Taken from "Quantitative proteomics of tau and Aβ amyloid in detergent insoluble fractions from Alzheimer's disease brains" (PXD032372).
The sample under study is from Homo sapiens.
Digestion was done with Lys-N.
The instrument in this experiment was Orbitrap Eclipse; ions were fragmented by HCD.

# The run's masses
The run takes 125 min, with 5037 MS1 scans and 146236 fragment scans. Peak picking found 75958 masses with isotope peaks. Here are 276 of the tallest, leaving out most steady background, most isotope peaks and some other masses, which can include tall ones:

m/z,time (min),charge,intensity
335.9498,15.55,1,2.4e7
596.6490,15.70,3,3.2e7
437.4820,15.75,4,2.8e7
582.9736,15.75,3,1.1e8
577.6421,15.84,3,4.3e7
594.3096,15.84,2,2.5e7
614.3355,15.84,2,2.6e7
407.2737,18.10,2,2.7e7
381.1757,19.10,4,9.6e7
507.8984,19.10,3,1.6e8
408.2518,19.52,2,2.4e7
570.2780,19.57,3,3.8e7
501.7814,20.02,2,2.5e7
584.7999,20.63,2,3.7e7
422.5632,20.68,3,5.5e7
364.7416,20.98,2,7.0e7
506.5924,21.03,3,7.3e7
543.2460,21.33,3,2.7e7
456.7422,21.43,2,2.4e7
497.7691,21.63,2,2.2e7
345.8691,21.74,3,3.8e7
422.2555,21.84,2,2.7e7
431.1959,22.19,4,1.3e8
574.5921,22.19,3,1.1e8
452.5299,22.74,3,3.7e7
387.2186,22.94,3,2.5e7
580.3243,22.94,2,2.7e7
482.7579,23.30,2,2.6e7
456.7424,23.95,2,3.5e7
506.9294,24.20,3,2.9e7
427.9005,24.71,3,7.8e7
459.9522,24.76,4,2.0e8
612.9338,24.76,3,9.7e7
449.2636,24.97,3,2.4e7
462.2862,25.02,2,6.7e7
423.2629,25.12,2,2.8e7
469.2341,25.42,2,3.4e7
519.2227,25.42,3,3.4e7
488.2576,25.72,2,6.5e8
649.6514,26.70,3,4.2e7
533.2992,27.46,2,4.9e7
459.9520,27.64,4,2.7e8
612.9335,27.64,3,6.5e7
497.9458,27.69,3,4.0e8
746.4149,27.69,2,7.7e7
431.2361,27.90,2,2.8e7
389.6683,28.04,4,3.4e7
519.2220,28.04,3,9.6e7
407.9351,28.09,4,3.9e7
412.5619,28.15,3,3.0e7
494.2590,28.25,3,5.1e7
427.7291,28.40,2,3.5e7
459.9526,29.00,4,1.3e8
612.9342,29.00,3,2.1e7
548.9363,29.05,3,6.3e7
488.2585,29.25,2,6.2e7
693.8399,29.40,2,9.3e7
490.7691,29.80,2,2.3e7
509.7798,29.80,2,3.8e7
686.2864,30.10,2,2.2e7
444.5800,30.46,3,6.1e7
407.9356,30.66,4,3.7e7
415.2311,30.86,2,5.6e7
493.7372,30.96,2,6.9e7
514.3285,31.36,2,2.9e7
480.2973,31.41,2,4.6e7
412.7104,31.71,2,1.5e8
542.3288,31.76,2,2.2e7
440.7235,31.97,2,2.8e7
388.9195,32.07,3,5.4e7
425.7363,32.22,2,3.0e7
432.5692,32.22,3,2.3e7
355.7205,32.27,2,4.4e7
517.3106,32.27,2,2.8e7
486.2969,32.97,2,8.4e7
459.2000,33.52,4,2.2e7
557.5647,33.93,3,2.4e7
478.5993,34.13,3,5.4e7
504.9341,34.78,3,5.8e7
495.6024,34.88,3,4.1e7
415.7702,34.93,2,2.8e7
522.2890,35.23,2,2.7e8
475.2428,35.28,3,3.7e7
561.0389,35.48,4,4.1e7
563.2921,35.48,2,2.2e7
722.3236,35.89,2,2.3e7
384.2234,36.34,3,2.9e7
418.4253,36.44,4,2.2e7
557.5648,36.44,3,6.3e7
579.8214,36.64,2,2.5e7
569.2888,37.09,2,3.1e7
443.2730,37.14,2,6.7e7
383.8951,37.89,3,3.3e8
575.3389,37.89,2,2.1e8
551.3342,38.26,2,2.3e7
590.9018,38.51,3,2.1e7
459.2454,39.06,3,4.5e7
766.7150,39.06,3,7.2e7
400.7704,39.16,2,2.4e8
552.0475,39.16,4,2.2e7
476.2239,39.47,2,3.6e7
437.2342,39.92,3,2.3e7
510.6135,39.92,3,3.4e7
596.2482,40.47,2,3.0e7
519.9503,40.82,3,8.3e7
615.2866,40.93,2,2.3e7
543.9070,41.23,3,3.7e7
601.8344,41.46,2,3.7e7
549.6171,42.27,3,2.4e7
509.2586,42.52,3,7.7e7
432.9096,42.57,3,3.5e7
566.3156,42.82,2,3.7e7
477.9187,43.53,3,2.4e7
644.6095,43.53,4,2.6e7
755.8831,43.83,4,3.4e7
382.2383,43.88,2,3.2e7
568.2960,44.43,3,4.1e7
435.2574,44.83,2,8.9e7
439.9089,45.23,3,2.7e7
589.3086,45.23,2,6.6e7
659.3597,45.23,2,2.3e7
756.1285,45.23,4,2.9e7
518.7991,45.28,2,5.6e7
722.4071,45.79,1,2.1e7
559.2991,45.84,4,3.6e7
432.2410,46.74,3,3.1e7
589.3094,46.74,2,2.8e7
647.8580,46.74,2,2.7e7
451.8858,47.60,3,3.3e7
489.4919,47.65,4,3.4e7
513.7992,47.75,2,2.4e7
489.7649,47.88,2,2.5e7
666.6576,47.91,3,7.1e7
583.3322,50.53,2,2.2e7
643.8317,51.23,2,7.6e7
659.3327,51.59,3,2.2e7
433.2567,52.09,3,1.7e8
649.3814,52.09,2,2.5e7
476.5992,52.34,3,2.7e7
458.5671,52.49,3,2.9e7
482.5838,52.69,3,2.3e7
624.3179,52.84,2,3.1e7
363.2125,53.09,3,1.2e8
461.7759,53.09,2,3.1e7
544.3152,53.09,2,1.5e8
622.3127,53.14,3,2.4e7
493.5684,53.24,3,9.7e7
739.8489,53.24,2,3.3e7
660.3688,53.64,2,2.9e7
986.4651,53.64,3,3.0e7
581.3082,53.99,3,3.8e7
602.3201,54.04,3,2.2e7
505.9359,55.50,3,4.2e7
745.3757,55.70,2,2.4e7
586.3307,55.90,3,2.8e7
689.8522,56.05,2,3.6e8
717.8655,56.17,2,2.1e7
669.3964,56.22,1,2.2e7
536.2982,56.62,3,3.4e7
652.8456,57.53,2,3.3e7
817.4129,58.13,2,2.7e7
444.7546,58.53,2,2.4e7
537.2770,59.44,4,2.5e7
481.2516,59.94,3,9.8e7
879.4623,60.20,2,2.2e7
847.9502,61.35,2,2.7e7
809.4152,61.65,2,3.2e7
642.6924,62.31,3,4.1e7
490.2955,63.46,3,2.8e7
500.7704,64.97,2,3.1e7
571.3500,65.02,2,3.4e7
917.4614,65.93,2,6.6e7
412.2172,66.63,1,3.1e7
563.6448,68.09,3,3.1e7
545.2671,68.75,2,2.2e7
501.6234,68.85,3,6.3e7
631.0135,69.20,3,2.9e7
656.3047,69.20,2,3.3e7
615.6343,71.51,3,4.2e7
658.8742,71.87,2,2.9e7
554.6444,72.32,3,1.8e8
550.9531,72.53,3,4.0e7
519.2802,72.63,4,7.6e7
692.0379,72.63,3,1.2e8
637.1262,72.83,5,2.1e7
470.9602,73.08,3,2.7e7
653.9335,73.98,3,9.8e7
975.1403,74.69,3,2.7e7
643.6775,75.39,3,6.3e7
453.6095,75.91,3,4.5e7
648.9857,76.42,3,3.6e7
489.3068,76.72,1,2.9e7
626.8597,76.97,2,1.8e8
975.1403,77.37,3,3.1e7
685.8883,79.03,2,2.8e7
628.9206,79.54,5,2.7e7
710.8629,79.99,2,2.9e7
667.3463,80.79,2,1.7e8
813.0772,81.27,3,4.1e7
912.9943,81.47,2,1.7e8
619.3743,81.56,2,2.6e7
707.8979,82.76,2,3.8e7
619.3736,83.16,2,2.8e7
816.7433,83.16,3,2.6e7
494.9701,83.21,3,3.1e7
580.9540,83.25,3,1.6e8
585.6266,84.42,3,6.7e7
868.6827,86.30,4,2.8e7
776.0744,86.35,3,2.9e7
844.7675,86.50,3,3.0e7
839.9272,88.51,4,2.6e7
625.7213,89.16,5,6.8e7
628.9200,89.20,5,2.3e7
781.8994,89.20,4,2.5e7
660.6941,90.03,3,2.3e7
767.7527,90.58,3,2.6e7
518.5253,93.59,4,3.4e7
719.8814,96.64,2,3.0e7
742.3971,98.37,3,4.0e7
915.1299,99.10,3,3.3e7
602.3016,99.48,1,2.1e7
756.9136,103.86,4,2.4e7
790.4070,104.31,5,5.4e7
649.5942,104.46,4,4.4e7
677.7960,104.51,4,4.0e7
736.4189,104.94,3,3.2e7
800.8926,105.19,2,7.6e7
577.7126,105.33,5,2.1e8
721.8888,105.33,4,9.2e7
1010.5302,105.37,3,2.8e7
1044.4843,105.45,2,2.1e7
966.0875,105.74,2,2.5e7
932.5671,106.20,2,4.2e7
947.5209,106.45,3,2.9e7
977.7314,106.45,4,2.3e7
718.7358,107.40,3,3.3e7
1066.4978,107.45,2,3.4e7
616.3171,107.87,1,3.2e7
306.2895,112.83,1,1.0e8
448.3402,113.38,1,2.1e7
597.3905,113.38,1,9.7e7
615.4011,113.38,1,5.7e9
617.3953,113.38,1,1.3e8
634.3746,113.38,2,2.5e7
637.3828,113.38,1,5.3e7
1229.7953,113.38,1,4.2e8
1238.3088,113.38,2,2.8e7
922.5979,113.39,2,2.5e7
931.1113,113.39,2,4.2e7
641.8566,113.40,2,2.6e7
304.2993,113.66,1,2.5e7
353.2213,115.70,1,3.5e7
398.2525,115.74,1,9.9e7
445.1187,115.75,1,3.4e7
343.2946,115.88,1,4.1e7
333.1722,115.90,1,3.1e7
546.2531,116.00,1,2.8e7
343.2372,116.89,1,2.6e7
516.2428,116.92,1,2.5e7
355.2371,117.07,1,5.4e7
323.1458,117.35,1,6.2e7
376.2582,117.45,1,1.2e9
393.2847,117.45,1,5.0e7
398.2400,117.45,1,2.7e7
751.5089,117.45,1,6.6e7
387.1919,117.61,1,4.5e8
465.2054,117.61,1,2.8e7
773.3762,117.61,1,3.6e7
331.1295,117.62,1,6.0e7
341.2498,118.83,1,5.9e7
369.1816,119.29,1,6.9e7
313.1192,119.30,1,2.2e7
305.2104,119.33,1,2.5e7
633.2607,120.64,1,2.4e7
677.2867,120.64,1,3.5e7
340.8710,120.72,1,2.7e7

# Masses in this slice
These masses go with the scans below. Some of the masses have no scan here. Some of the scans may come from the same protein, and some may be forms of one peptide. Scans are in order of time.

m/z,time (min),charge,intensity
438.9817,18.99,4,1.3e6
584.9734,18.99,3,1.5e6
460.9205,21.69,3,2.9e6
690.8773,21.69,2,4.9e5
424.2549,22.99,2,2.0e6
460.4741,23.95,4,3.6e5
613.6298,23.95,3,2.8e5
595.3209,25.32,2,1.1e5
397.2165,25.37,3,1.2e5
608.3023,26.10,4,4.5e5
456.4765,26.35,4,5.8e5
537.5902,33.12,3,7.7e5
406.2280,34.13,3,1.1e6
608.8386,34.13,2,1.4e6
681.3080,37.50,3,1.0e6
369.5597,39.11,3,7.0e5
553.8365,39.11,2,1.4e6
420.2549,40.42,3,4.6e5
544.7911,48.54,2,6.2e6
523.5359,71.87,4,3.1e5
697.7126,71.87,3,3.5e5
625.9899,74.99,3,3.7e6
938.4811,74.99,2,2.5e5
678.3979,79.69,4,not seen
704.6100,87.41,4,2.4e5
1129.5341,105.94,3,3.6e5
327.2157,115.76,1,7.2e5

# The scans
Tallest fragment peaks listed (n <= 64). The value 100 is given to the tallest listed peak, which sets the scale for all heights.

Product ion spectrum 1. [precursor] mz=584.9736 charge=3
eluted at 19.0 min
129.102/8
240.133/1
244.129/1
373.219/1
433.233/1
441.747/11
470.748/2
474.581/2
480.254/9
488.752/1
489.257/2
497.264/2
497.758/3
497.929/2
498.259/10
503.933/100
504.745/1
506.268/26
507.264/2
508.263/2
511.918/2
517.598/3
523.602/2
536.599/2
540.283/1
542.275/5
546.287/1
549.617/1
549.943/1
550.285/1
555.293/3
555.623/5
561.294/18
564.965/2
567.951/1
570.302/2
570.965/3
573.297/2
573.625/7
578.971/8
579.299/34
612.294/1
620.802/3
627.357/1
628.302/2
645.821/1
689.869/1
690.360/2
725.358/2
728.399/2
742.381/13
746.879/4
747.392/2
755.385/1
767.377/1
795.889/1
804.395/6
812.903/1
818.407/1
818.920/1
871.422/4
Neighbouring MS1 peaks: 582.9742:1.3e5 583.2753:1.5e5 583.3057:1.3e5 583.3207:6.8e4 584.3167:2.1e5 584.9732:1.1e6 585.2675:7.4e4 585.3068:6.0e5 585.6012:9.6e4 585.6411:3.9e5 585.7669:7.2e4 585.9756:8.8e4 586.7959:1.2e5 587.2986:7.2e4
Fragment matches: 373.219 y6++; 441.747 y7++ +H; 506.268 y8++ +E; 620.802 y10++ +ND; 503.933 y12+++ +LR; 812.903 y13++ +D; 542.275 y13+++; 244.129 b2+ +KD; 627.357 b5+ +LRN; 742.381 b6+ +D; 871.422 b7+ +E; 504.745 b8++ +H; 728.399 y6-NH3+; 433.233 y7-NH3++; 497.264 y8-H2O++; 497.758 y8-NH3++; 612.294 y10-NH3++; 746.879 y12-NH3++; 804.395 y13-NH3++; 725.358 b6-NH3+; 767.377 b12-NH3++; 578.971 precursor-H2O+++; 579.299 precursor-NH3+++
Peptide call: KDLRNDEHTRRELA (confidence 0.99)

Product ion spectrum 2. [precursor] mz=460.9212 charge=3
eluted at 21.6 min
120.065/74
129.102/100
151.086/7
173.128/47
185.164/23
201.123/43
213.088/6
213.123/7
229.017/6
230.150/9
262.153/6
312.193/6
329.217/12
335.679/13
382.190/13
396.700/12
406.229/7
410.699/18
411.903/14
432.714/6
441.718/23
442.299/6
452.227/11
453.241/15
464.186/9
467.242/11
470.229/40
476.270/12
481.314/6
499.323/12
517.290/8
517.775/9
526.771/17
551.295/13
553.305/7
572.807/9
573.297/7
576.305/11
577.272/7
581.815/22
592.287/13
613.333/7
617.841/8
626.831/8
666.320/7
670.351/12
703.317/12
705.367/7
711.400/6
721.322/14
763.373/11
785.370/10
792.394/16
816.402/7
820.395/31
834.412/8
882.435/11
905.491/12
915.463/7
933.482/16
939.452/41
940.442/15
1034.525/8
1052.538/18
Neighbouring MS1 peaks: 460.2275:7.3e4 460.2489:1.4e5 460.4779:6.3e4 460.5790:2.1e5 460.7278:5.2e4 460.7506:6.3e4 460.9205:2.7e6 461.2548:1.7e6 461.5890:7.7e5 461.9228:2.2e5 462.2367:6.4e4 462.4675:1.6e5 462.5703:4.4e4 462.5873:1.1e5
Fragment matches: 120.065 y1+ +T; 476.270 y4+ +KEV; 613.333 y5+ +H; 670.351 y6+ +G; 335.679 y6++; 785.370 y7+ +D; 882.435 y8+ +P; 441.718 y8++; 939.452 y9+ +G; 470.229 y9++; 1052.538 y10+ +I; 526.771 y10++; 576.305 y11++ +V; 626.831 y12++ +T; 230.150 b2+ +KT; 329.217 b3+ +V; 442.299 b4+ +I; 499.323 b5+ +G; 711.400 b7+ +PD; 905.491 b9+ +GH; 453.241 b9++; 517.290 b10++ +K; 581.815 b11++ +E; 201.123 y2-H2O+; 432.714 y8-H2O++; 1034.525 y10-H2O+; 213.123 b2-NH3+; 312.193 b3-NH3+; 481.314 b5-H2O+; 572.807 b11-H2O++; 573.297 b11-NH3++; 213.088 int. PD; 452.227 int. GHKE
Peptide call: KTVIGPDGHKEVT (confidence 0.99)

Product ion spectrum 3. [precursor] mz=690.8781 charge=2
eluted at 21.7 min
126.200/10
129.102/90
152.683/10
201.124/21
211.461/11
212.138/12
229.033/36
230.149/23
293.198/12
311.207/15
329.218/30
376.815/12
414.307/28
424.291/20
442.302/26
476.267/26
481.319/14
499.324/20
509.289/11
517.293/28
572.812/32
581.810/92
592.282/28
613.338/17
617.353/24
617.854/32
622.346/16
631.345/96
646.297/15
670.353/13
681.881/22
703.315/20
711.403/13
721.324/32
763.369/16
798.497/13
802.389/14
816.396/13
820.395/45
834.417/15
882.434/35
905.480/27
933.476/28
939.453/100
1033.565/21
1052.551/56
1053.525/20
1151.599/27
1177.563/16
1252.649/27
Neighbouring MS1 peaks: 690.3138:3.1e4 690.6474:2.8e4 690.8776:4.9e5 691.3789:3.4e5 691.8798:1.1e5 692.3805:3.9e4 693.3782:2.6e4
Same neutral mass as scan 2, in a different charge state and at about the same time. Shared peaks include that scan's b10++, b11++, y4+, y5+, y6+, y8+, y9+ and y10+.
Fragment matches: 476.267 y4+; 613.338 y5+ +H; 670.353 y6+ +G; 882.434 y8+ +PD; 939.453 y9+ +G; 1052.551 y10+ +I; 1151.599 y11+ +V; 1252.649 y12+ +T; 230.149 b2+ +KT; 329.218 b3+ +V; 442.302 b4+ +I; 499.324 b5+ +G; 711.403 b7+ +PD; 905.480 b9+ +GH; 1033.565 b10+ +K; 517.293 b10++; 581.810 b11++ +E; 631.345 b12++ +V; 201.124 y2-H2O+; 212.138 b2-H2O+; 311.207 b3-H2O+; 424.291 b4-H2O+; 481.319 b5-H2O+; 572.812 b11-H2O++; 622.346 b12-H2O++; 414.307 a4+; 681.881 precursor-H2O++
Peptide call: KTVIGPDGHKEVT (confidence 0.99)

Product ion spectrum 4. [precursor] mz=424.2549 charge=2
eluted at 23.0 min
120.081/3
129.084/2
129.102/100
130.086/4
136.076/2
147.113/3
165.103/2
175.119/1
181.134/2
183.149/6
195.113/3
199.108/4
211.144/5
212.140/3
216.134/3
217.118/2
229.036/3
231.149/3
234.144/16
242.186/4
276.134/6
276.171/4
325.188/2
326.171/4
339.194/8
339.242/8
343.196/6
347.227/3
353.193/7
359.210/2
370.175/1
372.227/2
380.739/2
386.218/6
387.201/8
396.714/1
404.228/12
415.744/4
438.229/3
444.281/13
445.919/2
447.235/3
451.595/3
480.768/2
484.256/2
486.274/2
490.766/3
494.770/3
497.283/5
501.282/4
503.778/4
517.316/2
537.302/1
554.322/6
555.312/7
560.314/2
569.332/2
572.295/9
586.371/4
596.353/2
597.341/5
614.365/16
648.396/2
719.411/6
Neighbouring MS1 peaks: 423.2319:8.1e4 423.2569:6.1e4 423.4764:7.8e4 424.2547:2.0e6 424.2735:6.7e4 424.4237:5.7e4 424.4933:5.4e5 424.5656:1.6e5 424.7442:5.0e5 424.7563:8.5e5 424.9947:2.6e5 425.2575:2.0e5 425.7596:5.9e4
Fragment matches: 234.144 y2+ +KS; 347.227 y3+ +L; 444.281 y4+ +P; 719.411 y6+ +FQ; 276.171 b2+ +KF; 404.228 b3+ +Q; 501.282 b4+ +P; 614.365 b5+ +L; 216.134 y2-H2O+; 217.118 y2-NH3+; 555.312 y5-NH3+; 386.218 b3-H2O+; 387.201 b3-NH3+; 484.256 b4-NH3+; 596.353 b5-H2O+; 597.341 b5-NH3+; 586.371 a5+; 415.744 precursor-NH3++; 120.081 imm F
Peptide call: KFQPLKS (confidence 0.90); else KFQPLSK (confidence 0.05)
Different peptides fit this precursor.

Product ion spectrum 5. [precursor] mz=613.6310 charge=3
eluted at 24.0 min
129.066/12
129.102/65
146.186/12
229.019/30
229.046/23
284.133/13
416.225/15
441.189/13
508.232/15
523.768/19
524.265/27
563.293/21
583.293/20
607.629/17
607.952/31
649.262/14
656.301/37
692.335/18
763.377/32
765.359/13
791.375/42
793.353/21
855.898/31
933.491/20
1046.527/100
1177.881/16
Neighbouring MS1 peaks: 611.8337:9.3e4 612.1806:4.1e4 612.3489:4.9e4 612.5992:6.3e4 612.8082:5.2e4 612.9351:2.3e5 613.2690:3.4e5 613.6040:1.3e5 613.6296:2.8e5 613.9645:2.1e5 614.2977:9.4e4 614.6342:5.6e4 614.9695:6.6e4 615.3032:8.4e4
Fragment matches: 416.225 y4+; 563.293 y5+ +F; 692.335 y6+ +E; 763.377 y7+ +A; 933.491 y9+ +GI; 1046.527 y10+ +P(ox); 523.768 y10++; 791.375 y15++; 855.898 y16++ +E; 656.301 b6+; 793.353 b7+ +H; 583.293 y11-H2O++; 607.629 precursor-H2O+++; 607.952 precursor-NH3+++
Peptide call: KESSSHHP(ox)GIAEFPSRG (confidence 0.90)

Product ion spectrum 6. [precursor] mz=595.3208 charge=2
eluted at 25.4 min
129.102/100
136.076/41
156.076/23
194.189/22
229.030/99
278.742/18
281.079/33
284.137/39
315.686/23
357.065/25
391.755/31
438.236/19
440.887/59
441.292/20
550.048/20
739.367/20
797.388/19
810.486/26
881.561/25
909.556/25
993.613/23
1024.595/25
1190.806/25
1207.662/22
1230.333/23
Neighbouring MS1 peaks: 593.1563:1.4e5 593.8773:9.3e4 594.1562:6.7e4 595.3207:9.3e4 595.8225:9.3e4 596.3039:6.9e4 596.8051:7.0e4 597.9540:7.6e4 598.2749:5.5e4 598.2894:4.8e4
Fragment matches: 281.079 y2+ +DM(ox); 810.486 b7+; 909.556 b8+ +V; 1024.595 b9+ +D
Peptide call: KNVRAQLVDM(ox) (confidence 0.90)

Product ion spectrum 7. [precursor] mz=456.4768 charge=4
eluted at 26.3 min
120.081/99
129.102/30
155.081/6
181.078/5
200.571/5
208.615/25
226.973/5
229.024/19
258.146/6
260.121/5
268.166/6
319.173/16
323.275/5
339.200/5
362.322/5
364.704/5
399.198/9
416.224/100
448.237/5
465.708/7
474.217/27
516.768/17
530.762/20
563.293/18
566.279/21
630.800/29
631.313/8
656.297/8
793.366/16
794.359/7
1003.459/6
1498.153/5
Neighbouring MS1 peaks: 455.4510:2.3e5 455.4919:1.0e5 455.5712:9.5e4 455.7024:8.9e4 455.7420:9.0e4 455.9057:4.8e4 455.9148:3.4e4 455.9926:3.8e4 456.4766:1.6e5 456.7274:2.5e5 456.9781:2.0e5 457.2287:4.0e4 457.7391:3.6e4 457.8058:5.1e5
Relative to scan 5, this peptide measures about 15.99 Da lighter. Recurring here: scan 5's b6+, b7+, y4+ and y5+.
Fragment matches: 319.173 y3+ +SRG; 416.224 y4+ +P; 208.615 y4++; 563.293 y5+ +F; 258.146 b2+ +KE; 260.121 b5++ +SSS; 656.297 b6+ +H; 793.366 b7+ +H; 474.217 b9++ +PG; 530.762 b10++ +I; 566.279 b11++ +A; 630.800 b12++ +E; 399.198 y4-NH3+; 465.708 b9-NH3++; 155.081 int. PG; 268.166 int. PGI; 339.200 int. PGIA; 120.081 imm F
Peptide call: KESSSHHPGIAEFPSRG (confidence 0.99)

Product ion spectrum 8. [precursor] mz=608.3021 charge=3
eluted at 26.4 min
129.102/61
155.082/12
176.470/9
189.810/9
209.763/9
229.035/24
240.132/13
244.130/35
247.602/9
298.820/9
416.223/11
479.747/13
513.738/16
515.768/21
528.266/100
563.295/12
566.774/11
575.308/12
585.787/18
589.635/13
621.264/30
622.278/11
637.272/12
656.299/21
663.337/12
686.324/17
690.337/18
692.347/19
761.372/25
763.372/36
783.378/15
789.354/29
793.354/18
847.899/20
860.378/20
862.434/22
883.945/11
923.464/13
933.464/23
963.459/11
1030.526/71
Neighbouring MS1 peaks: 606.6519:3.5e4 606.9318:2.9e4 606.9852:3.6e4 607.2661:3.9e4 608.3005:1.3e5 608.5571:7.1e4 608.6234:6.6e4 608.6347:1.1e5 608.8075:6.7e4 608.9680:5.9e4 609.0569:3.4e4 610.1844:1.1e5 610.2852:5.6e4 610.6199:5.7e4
The same neutral mass as scan 7, at another charge and at about the same time. The peaks in common include scan 7's b6+, b7+, y4+ and y5+.
Fragment matches: 416.223 y4+; 563.295 y5+ +F; 692.347 y6+ +E; 763.372 y7+ +A; 933.464 y9+ +GI; 1030.526 y10+ +P; 515.768 y10++; 783.378 y15++; 847.899 y16++ +E; 656.299 b6+; 793.354 b7+ +H; 240.132 b2-H2O+; 622.278 b12-NH3++
Peptide call: KESSSHHPGIAEFPSRG (confidence 0.90)

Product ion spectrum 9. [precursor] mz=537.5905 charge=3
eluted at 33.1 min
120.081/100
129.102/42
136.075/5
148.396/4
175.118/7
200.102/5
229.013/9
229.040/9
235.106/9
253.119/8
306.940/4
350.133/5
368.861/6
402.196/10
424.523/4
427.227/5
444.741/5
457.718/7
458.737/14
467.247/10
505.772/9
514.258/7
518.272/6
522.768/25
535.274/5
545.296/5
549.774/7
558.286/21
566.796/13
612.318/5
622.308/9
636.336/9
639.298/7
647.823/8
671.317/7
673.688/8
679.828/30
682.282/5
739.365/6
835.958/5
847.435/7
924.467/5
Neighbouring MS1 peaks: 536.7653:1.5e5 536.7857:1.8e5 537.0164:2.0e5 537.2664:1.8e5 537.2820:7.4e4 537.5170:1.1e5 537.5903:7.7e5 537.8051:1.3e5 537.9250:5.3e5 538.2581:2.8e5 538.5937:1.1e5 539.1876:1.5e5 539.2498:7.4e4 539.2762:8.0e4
Fragment matches: 253.119 y2+ +FS; 402.196 b6++; 458.737 b7++ +L; 522.768 b8++ +Q; 558.286 b9++ +A; 622.308 b10++ +Q; 679.828 b11++ +D; 235.106 y2-H2O+; 350.133 y3-H2O+; 514.258 b8-NH3++; 549.774 b9-NH3++; 671.317 b11-NH3++; 200.102 int. QA; 120.081 imm F
Peptide call: KRM(ox)QDQLQAQDFS (confidence 0.99)

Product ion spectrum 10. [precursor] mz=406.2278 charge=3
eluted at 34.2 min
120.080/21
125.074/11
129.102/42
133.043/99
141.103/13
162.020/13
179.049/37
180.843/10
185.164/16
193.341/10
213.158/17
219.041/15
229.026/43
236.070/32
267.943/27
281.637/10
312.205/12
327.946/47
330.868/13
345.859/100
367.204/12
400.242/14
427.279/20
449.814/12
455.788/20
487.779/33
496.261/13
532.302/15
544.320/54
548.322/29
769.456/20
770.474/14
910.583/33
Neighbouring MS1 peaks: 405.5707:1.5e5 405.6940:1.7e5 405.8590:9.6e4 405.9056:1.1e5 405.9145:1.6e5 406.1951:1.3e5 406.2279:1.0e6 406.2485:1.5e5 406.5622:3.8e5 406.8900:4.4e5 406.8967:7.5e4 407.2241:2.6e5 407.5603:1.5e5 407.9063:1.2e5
Fragment matches: 236.070 y2+ +C(cam)G; 129.102 b2++ +KK; 427.279 b8++; 455.788 b9++ +G; 133.043 imm C(cam)
Peptide call: KKLVIVGDGAC(cam)G (confidence 0.90)

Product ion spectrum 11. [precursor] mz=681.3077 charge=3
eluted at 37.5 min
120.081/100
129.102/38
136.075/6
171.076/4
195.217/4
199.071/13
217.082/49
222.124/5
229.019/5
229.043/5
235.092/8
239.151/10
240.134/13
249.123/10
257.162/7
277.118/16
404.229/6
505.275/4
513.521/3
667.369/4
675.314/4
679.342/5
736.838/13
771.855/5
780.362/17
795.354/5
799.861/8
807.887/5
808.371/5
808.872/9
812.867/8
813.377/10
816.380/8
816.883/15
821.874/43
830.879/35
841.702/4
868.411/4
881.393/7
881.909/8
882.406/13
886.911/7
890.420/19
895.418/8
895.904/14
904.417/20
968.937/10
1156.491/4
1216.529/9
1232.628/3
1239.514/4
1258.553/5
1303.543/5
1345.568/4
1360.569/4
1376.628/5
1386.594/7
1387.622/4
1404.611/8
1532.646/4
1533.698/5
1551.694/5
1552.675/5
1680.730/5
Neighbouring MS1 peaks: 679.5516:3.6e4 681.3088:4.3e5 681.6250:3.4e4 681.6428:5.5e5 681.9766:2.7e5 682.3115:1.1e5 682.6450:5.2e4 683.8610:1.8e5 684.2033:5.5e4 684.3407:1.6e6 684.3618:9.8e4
Fragment matches: 235.092 y2+ +ES; 257.162 b2+ +KQ; 404.229 b3+ +F; 505.275 b4+ +T; 679.342 b6+ +SS; 736.838 b13++; 780.362 b14++ +S; 830.879 b15++ +T; 904.417 b16++ +F; 968.937 b17++ +E; 217.082 y2-H2O+; 1345.568 y12-H2O+; 239.151 b2-H2O+; 240.134 b2-NH3+; 120.081 b2-H2O++; 771.855 b14-NH3++; 821.874 b15-H2O++; 895.418 b16-H2O++; 895.904 b16-NH3++; 675.314 precursor-H2O+++; 249.123 int. FT; 277.118 int. FE; 136.075 imm Y
Peptide call: KQFTSSTSYNRGDSTFES (confidence 0.99)

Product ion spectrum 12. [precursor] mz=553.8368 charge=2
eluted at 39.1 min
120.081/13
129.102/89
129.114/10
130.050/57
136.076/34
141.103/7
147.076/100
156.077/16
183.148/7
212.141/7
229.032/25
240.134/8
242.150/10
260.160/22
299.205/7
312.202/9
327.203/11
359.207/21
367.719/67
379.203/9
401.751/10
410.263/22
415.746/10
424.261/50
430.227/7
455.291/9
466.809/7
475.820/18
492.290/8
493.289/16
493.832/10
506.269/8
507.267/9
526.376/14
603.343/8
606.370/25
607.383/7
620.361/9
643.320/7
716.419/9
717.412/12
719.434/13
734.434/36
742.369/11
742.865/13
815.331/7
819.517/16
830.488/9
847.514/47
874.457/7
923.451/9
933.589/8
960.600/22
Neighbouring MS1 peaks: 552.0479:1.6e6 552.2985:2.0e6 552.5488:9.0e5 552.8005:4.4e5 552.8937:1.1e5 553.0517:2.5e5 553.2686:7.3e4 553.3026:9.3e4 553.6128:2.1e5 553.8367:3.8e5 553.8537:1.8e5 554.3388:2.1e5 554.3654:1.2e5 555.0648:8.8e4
Fragment matches: 147.076 y1+ +Q; 260.160 y2+ +L; 493.289 b4+; 606.370 b5+ +I; 734.434 b6+ +Q; 367.719 b6++; 847.514 b7+ +L; 424.261 b7++; 960.600 b8+ +L; 130.050 y1-NH3+; 242.150 y2-H2O+; 716.419 b6-H2O+; 359.207 b6-NH3++; 830.488 b7-NH3+; 415.746 b7-NH3++; 819.517 a7+; 492.290 int. HIQL; 507.267 int. QHIQ
Peptide call: KVQHIQLLQ (confidence 0.99)

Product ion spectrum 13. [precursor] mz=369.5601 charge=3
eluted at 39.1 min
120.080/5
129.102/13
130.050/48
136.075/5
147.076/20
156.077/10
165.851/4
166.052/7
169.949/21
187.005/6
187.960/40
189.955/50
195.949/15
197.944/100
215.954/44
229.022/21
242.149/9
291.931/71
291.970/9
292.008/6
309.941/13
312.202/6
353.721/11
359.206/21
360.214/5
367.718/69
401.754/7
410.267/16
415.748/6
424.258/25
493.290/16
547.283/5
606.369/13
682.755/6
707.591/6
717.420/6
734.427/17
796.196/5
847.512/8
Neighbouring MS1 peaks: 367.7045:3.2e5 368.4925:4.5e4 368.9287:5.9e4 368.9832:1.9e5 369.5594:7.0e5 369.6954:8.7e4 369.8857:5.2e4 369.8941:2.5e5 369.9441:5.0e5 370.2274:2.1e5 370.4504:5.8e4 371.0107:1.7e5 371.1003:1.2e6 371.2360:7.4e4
Same neutral mass as scan 12, at another charge and at about the same time. Recurring here: scan 12's b4+, b5+, b6+, b6++, b7+, b7++ and y1+.
Fragment matches: 147.076 y1+ +Q; 493.290 b4+; 606.369 b5+ +I; 734.427 b6+ +Q; 367.718 b6++; 847.512 b7+ +L; 424.258 b7++; 130.050 y1-NH3+; 242.149 y2-H2O+; 359.206 b6-NH3++; 415.748 b7-NH3++
Peptide call: KVQHIQLLQ (confidence 0.99)

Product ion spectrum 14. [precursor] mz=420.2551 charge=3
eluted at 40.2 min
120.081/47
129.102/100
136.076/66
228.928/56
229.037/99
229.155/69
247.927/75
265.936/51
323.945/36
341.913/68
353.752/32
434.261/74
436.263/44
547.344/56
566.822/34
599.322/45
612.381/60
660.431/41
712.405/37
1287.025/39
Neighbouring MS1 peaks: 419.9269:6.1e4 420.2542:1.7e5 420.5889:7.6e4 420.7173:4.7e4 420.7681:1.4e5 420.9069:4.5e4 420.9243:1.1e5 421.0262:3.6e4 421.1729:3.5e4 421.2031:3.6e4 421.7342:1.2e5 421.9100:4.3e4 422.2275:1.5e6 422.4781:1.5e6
Fragment matches: 434.261 y4+; 547.344 y5+ +I; 660.431 y6+ +I; 436.263 b4+; 599.322 b5+ +Y; 712.405 b6+ +I; 129.102 y1-H2O+; 136.076 imm Y
Peptide call: KVHAYIISSLK (confidence 0.90)

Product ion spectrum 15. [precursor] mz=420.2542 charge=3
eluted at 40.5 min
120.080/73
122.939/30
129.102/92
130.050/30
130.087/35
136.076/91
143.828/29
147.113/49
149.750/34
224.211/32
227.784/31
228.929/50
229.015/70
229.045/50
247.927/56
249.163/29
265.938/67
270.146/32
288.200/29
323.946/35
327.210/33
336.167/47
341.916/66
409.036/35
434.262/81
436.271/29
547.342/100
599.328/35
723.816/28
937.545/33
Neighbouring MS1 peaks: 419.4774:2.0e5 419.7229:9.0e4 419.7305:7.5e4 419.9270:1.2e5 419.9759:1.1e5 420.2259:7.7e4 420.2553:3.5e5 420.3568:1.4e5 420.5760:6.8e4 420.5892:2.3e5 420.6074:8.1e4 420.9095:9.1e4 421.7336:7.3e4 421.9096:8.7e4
Same precursor as scan 14 and at about the same time. The peaks in common include scan 14's b4+, b5+, y4+ and y5+.
Fragment matches: 147.113 y1+ +K; 434.262 y4+ +SSL; 547.342 y5+ +I; 436.271 b4+; 599.328 b5+ +Y; 129.102 y1-H2O+; 130.087 y1-NH3+; 136.076 imm Y
Peptide call: KVHAYIISSLK (confidence 0.99)

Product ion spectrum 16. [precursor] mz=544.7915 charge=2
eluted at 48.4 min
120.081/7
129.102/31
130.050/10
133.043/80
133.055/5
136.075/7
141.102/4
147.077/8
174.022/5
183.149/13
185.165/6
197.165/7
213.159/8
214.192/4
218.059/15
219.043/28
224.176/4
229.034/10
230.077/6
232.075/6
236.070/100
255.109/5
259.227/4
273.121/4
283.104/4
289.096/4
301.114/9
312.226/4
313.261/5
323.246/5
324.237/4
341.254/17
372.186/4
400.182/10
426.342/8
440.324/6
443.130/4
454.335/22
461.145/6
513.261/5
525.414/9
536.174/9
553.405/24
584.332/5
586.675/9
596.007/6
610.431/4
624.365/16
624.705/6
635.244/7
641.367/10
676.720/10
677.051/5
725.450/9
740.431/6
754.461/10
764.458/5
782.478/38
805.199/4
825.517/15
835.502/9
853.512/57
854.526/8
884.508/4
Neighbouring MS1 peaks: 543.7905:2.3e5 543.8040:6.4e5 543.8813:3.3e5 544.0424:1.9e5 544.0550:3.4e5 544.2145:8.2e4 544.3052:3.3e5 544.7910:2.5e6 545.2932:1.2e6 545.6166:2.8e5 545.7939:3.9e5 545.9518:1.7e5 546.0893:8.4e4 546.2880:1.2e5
Fragment matches: 236.070 y2+ +C(cam)G; 536.174 y6+; 635.244 y7+ +V; 341.254 b3+ +KLV; 454.335 b4+ +I; 553.405 b5+ +V; 610.431 b6+ +G; 725.450 b7+ +D; 782.478 b8+ +G; 853.512 b9+ +A; 218.059 y2-H2O+; 289.096 y3-H2O+; 461.145 y5-H2O+; 224.176 b2-H2O+; 323.246 b3-H2O+; 764.458 b8-H2O+; 835.502 b9-H2O+; 214.192 a2+; 313.261 a3+; 426.342 a4+; 525.414 a5+; 825.517 a9+; 185.165 int. LV-CO; 213.159 int. LV; 230.077 int. GDG; 232.075 int. AC(cam); 301.114 int. GDGA; 312.226 int. VIV; 133.043 imm C(cam)
Peptide call: KLVIVGDGAC(cam)G (confidence 0.99)

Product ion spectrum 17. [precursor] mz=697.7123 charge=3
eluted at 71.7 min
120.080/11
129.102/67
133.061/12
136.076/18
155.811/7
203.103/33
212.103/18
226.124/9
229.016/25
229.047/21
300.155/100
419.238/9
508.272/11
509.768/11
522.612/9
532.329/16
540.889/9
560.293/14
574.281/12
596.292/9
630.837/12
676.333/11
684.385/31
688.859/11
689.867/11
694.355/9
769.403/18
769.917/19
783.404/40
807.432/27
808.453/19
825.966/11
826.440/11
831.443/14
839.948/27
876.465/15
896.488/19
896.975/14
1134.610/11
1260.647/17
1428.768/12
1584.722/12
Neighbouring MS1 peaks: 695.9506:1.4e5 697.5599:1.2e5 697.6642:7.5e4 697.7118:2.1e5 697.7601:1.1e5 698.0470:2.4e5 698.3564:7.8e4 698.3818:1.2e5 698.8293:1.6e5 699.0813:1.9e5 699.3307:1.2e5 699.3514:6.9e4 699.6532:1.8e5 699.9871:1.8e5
Fragment matches: 203.103 y2+ +PS; 300.155 y3+ +P; 694.355 b6+; 807.432 b7+ +L; 509.768 b9++ +PN; 574.281 b10++ +E; 1260.647 b11+ +L; 630.837 b11++; 1428.768 b13+ +PA; 783.404 b14++ +H; 839.948 b15++ +L; 896.488 b16++ +L; 676.333 b6-H2O+; 831.443 b15-NH3++; 212.103 int. PN; 419.238 int. LPAH
Peptide call: KLEGHELPNELPAHLLPPS (confidence 0.99)

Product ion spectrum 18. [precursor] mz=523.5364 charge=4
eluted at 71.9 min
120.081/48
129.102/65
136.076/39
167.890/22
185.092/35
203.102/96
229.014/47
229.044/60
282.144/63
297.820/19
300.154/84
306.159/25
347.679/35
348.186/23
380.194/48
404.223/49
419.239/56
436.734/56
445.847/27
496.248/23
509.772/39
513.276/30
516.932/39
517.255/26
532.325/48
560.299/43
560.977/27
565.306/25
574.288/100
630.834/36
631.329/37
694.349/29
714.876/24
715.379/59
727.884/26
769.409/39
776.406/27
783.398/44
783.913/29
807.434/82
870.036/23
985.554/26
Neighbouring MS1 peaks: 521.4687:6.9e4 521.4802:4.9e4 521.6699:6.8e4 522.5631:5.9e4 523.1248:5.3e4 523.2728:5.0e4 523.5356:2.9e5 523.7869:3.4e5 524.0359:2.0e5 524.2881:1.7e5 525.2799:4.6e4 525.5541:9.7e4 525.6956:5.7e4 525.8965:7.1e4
The same neutral mass as scan 17, at another charge and at about the same time. Shared peaks include that scan's b6+, b7+, b9++, b10++, b11++, b14++, y2+ and y3+.
Fragment matches: 203.102 y2+ +PS; 300.154 y3+ +P; 565.306 b5+; 694.349 b6+ +E; 347.679 b6++; 807.434 b7+ +L; 404.223 b7++; 509.772 b9++ +PN; 574.288 b10++ +E; 630.834 b11++ +L; 714.876 b13++ +PA; 783.398 b14++ +H; 560.299 b15+++ +L; 185.092 y2-H2O+; 282.144 y3-H2O+; 380.194 int. HEL; 419.239 int. LPAH; 532.325 int. PAHLL
Peptide call: KLEGHELPNELPAHLLPPS (confidence 0.99)

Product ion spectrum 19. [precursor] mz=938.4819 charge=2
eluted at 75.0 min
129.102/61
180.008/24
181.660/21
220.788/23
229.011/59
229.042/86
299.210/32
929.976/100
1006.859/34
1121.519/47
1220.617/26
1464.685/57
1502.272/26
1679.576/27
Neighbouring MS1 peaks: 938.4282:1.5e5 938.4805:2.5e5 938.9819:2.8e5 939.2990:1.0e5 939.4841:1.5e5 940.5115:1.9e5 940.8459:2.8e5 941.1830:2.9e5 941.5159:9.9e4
Fragment matches: 1121.519 y9+; 1220.617 y10+ +V; 1464.685 y12+ +DE; 299.210 b3+ +KGL; 929.976 precursor-NH3++
Peptide call: KGLIDEVNQDFTNRIN (confidence 0.90)

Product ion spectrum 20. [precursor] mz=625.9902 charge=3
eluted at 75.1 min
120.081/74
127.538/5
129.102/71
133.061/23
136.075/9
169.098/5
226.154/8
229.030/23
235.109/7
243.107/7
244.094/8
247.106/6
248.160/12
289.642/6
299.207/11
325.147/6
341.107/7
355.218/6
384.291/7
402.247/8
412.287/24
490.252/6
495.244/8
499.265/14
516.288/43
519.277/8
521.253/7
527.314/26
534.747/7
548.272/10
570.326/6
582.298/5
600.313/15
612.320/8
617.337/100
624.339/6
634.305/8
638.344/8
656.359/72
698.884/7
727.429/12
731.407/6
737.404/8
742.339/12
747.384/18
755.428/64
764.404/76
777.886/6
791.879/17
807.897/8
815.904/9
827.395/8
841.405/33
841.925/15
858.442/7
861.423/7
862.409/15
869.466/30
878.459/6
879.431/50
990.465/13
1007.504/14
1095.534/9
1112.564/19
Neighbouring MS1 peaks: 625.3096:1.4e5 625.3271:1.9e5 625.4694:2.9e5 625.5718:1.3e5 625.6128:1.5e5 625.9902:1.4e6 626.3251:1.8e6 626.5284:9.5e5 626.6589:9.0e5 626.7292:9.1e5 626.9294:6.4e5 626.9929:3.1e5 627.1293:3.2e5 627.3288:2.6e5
Fragment matches: 133.061 y1+ +N; 402.247 y3+ +RI; 516.288 y4+ +N; 617.337 y5+ +T; 764.404 y6+ +F; 879.431 y7+ +D; 1007.504 y8+ +Q; 299.207 b3+ +KGL; 412.287 b4+ +I; 527.314 b5+ +D; 656.359 b6+ +E; 755.428 b7+ +V; 869.466 b8+ +N; 499.265 b9++ +Q; 1112.564 b10+ +D; 815.904 b14++; 600.313 y5-NH3+; 747.384 y6-NH3+; 861.423 y7-H2O+; 862.409 y7-NH3+; 990.465 y8-NH3+; 495.244 y8-H2O++; 169.098 b2-NH3+; 638.344 b6-H2O+; 737.404 b7-H2O+; 1095.534 b10-NH3+; 548.272 b10-NH3++; 727.429 a7+; 243.107 int. NQ; 244.094 int. QD; 120.081 imm F
Peptide call: KGLIDEVNQDFTNRIN (confidence 0.99)

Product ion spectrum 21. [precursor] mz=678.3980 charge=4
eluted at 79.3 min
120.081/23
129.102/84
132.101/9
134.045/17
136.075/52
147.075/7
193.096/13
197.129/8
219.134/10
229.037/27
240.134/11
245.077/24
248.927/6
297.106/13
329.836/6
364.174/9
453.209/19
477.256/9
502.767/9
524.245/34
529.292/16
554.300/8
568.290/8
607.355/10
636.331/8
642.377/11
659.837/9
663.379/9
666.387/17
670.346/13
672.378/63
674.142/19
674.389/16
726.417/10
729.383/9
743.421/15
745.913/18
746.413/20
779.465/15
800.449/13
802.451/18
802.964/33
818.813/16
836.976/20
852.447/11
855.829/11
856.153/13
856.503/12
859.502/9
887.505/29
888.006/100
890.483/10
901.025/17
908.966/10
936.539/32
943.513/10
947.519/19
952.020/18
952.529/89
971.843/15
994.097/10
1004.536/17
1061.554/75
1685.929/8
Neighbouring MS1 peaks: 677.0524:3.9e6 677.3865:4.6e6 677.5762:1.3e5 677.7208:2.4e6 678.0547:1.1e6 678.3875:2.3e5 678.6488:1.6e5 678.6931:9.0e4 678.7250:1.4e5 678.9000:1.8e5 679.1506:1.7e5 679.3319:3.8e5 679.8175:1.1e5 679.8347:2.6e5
Fragment matches: 132.101 y1+ +I; 666.387 y11++; 779.465 y13++ +LL; 836.976 y14++ +D; 901.025 y15++ +K; 936.539 y16++ +A; 818.813 y21+++; 726.417 b6+; 859.502 y7-NH3+; 240.134 b2-NH3+; 120.081 b2-H2O++; 674.142 precursor-NH3++++; 674.389 precursor-NH3++++ iso1
Peptide call: KQLEQVIAKDLLPSRDRQHLPLI (confidence 0.90)

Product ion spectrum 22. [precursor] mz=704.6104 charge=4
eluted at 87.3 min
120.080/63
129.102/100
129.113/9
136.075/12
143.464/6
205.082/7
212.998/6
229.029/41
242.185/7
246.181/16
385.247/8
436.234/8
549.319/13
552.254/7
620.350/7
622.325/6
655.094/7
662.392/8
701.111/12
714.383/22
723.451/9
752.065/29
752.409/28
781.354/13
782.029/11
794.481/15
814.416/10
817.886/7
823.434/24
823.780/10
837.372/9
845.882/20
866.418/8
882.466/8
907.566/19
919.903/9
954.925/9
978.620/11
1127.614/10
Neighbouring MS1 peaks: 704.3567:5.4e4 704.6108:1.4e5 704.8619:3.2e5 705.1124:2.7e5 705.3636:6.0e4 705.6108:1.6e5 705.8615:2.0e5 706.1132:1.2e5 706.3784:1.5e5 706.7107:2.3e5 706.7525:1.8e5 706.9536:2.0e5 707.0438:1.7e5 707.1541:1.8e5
Fragment matches: 246.181 y2+ +KV; 723.451 y6+; 794.481 y7+ +A; 907.566 y8+ +L; 978.620 y9+ +A; 242.185 b2+ +KL; 781.354 b14++; 845.882 b15++ +E; 954.925 b17++ +FA; 782.029 b21+++; 882.466 b8-NH3+; 837.372 b15-NH3++; 120.080 imm F
Peptide call: KLADIDKDGM(ox)LDDDEFALANHLIKV (confidence 0.90)

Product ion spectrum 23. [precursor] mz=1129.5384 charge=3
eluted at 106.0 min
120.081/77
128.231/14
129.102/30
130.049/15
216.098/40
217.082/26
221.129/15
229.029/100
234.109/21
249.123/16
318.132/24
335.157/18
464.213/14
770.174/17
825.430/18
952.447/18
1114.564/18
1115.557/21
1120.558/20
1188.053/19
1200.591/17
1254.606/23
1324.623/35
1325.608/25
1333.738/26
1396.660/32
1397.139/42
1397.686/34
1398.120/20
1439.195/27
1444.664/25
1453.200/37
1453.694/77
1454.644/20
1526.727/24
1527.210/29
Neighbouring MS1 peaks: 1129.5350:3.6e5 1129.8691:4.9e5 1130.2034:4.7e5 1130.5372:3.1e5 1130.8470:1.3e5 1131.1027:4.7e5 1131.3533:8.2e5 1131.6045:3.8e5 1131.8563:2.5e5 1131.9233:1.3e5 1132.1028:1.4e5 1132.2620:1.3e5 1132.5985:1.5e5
Fragment matches: 234.109 y2+ +NT; 335.157 y3+ +T; 825.430 b7+; 1324.623 b24++; 1396.660 b26++ +SG; 1453.200 b27++ +I; 1526.727 b28++ +F; 216.098 y2-H2O+; 217.082 y2-NH3+; 318.132 y3-NH3+; 464.213 y4-H2O+; 120.081 imm F; 1453.694 b27++ iso1
Peptide call: KTFPGFFSPMLGEFVSETESRGSESGIFTNT (confidence 0.60)

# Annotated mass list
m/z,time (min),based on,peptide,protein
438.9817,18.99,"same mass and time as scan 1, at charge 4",KDLRNDEHTRRELA,RHOA
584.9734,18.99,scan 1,KDLRNDEHTRRELA,RHOA
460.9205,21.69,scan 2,KTVIGPDGHKEVT,FGA
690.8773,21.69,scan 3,KTVIGPDGHKEVT,FGA
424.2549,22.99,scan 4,KFQPLKS,EHD3
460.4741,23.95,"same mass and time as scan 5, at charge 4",KESSSHHP(ox)GIAEFPSRG,FGA
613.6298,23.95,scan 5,KESSSHHP(ox)GIAEFPSRG,FGA
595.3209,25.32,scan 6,KNVRAQLVDM(ox),FGA
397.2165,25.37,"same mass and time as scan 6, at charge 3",KNVRAQLVDM(ox),FGA
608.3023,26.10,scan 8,KESSSHHPGIAEFPSRG,FGA
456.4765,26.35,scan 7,KESSSHHPGIAEFPSRG,FGA
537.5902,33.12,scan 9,KRM(ox)QDQLQAQDFS,EHD3
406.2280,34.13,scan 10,KKLVIVGDGAC(cam)G,RHOA (or a close relative)
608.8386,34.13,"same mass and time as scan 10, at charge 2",KKLVIVGDGAC(cam)G,RHOA (or a close relative)
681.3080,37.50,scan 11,KQFTSSTSYNRGDSTFES,FGA
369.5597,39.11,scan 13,KVQHIQLLQ,FGA
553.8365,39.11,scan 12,KVQHIQLLQ,FGA
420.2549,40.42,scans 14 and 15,KVHAYIISSLK,EHD3 (or a close relative)
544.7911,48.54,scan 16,KLVIVGDGAC(cam)G,RHOA (or a close relative)
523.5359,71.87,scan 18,KLEGHELPNELPAHLLPPS,EHD3
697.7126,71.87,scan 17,KLEGHELPNELPAHLLPPS,EHD3
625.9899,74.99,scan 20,KGLIDEVNQDFTNRIN,FGA
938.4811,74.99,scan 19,KGLIDEVNQDFTNRIN,FGA
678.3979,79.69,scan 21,KQLEQVIAKDLLPSRDRQHLPLI,FGA
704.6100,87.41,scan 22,KLADIDKDGM(ox)LDDDEFALANHLIKV,EHD3
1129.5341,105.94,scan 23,KTFPGFFSPMLGEFVSETESRGSESGIFTNT (uncertain),"FGA, if the peptide is right"
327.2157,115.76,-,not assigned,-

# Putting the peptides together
- Scans 1, 10 and 16: 3 peptides of Transforming protein RhoA (RHOA, P61586). These scans cover residues 6-17 and 119-132 of its 193 residues. 2 of the peptides could also come from a close relative.
- Scans 2, 3, 5, 6, 7, 8, 11, 12, 13, 19, 20 and 21: 7 peptides of Fibrinogen alpha chain (FGA, P02671). These scans cover residues 71-86, 148-166, 202-224, 467-479, 558-574 and 581-598 of its 866 residues. Scan 23 may belong here too.
- Scans 4, 9, 14, 15, 17, 18 and 22: 5 peptides of EH domain-containing protein 3 (EHD3, Q9NZN3). These scans cover residues 305-315, 357-376 and 486-529 of its 535 residues. 1 of the peptides could also come from a close relative.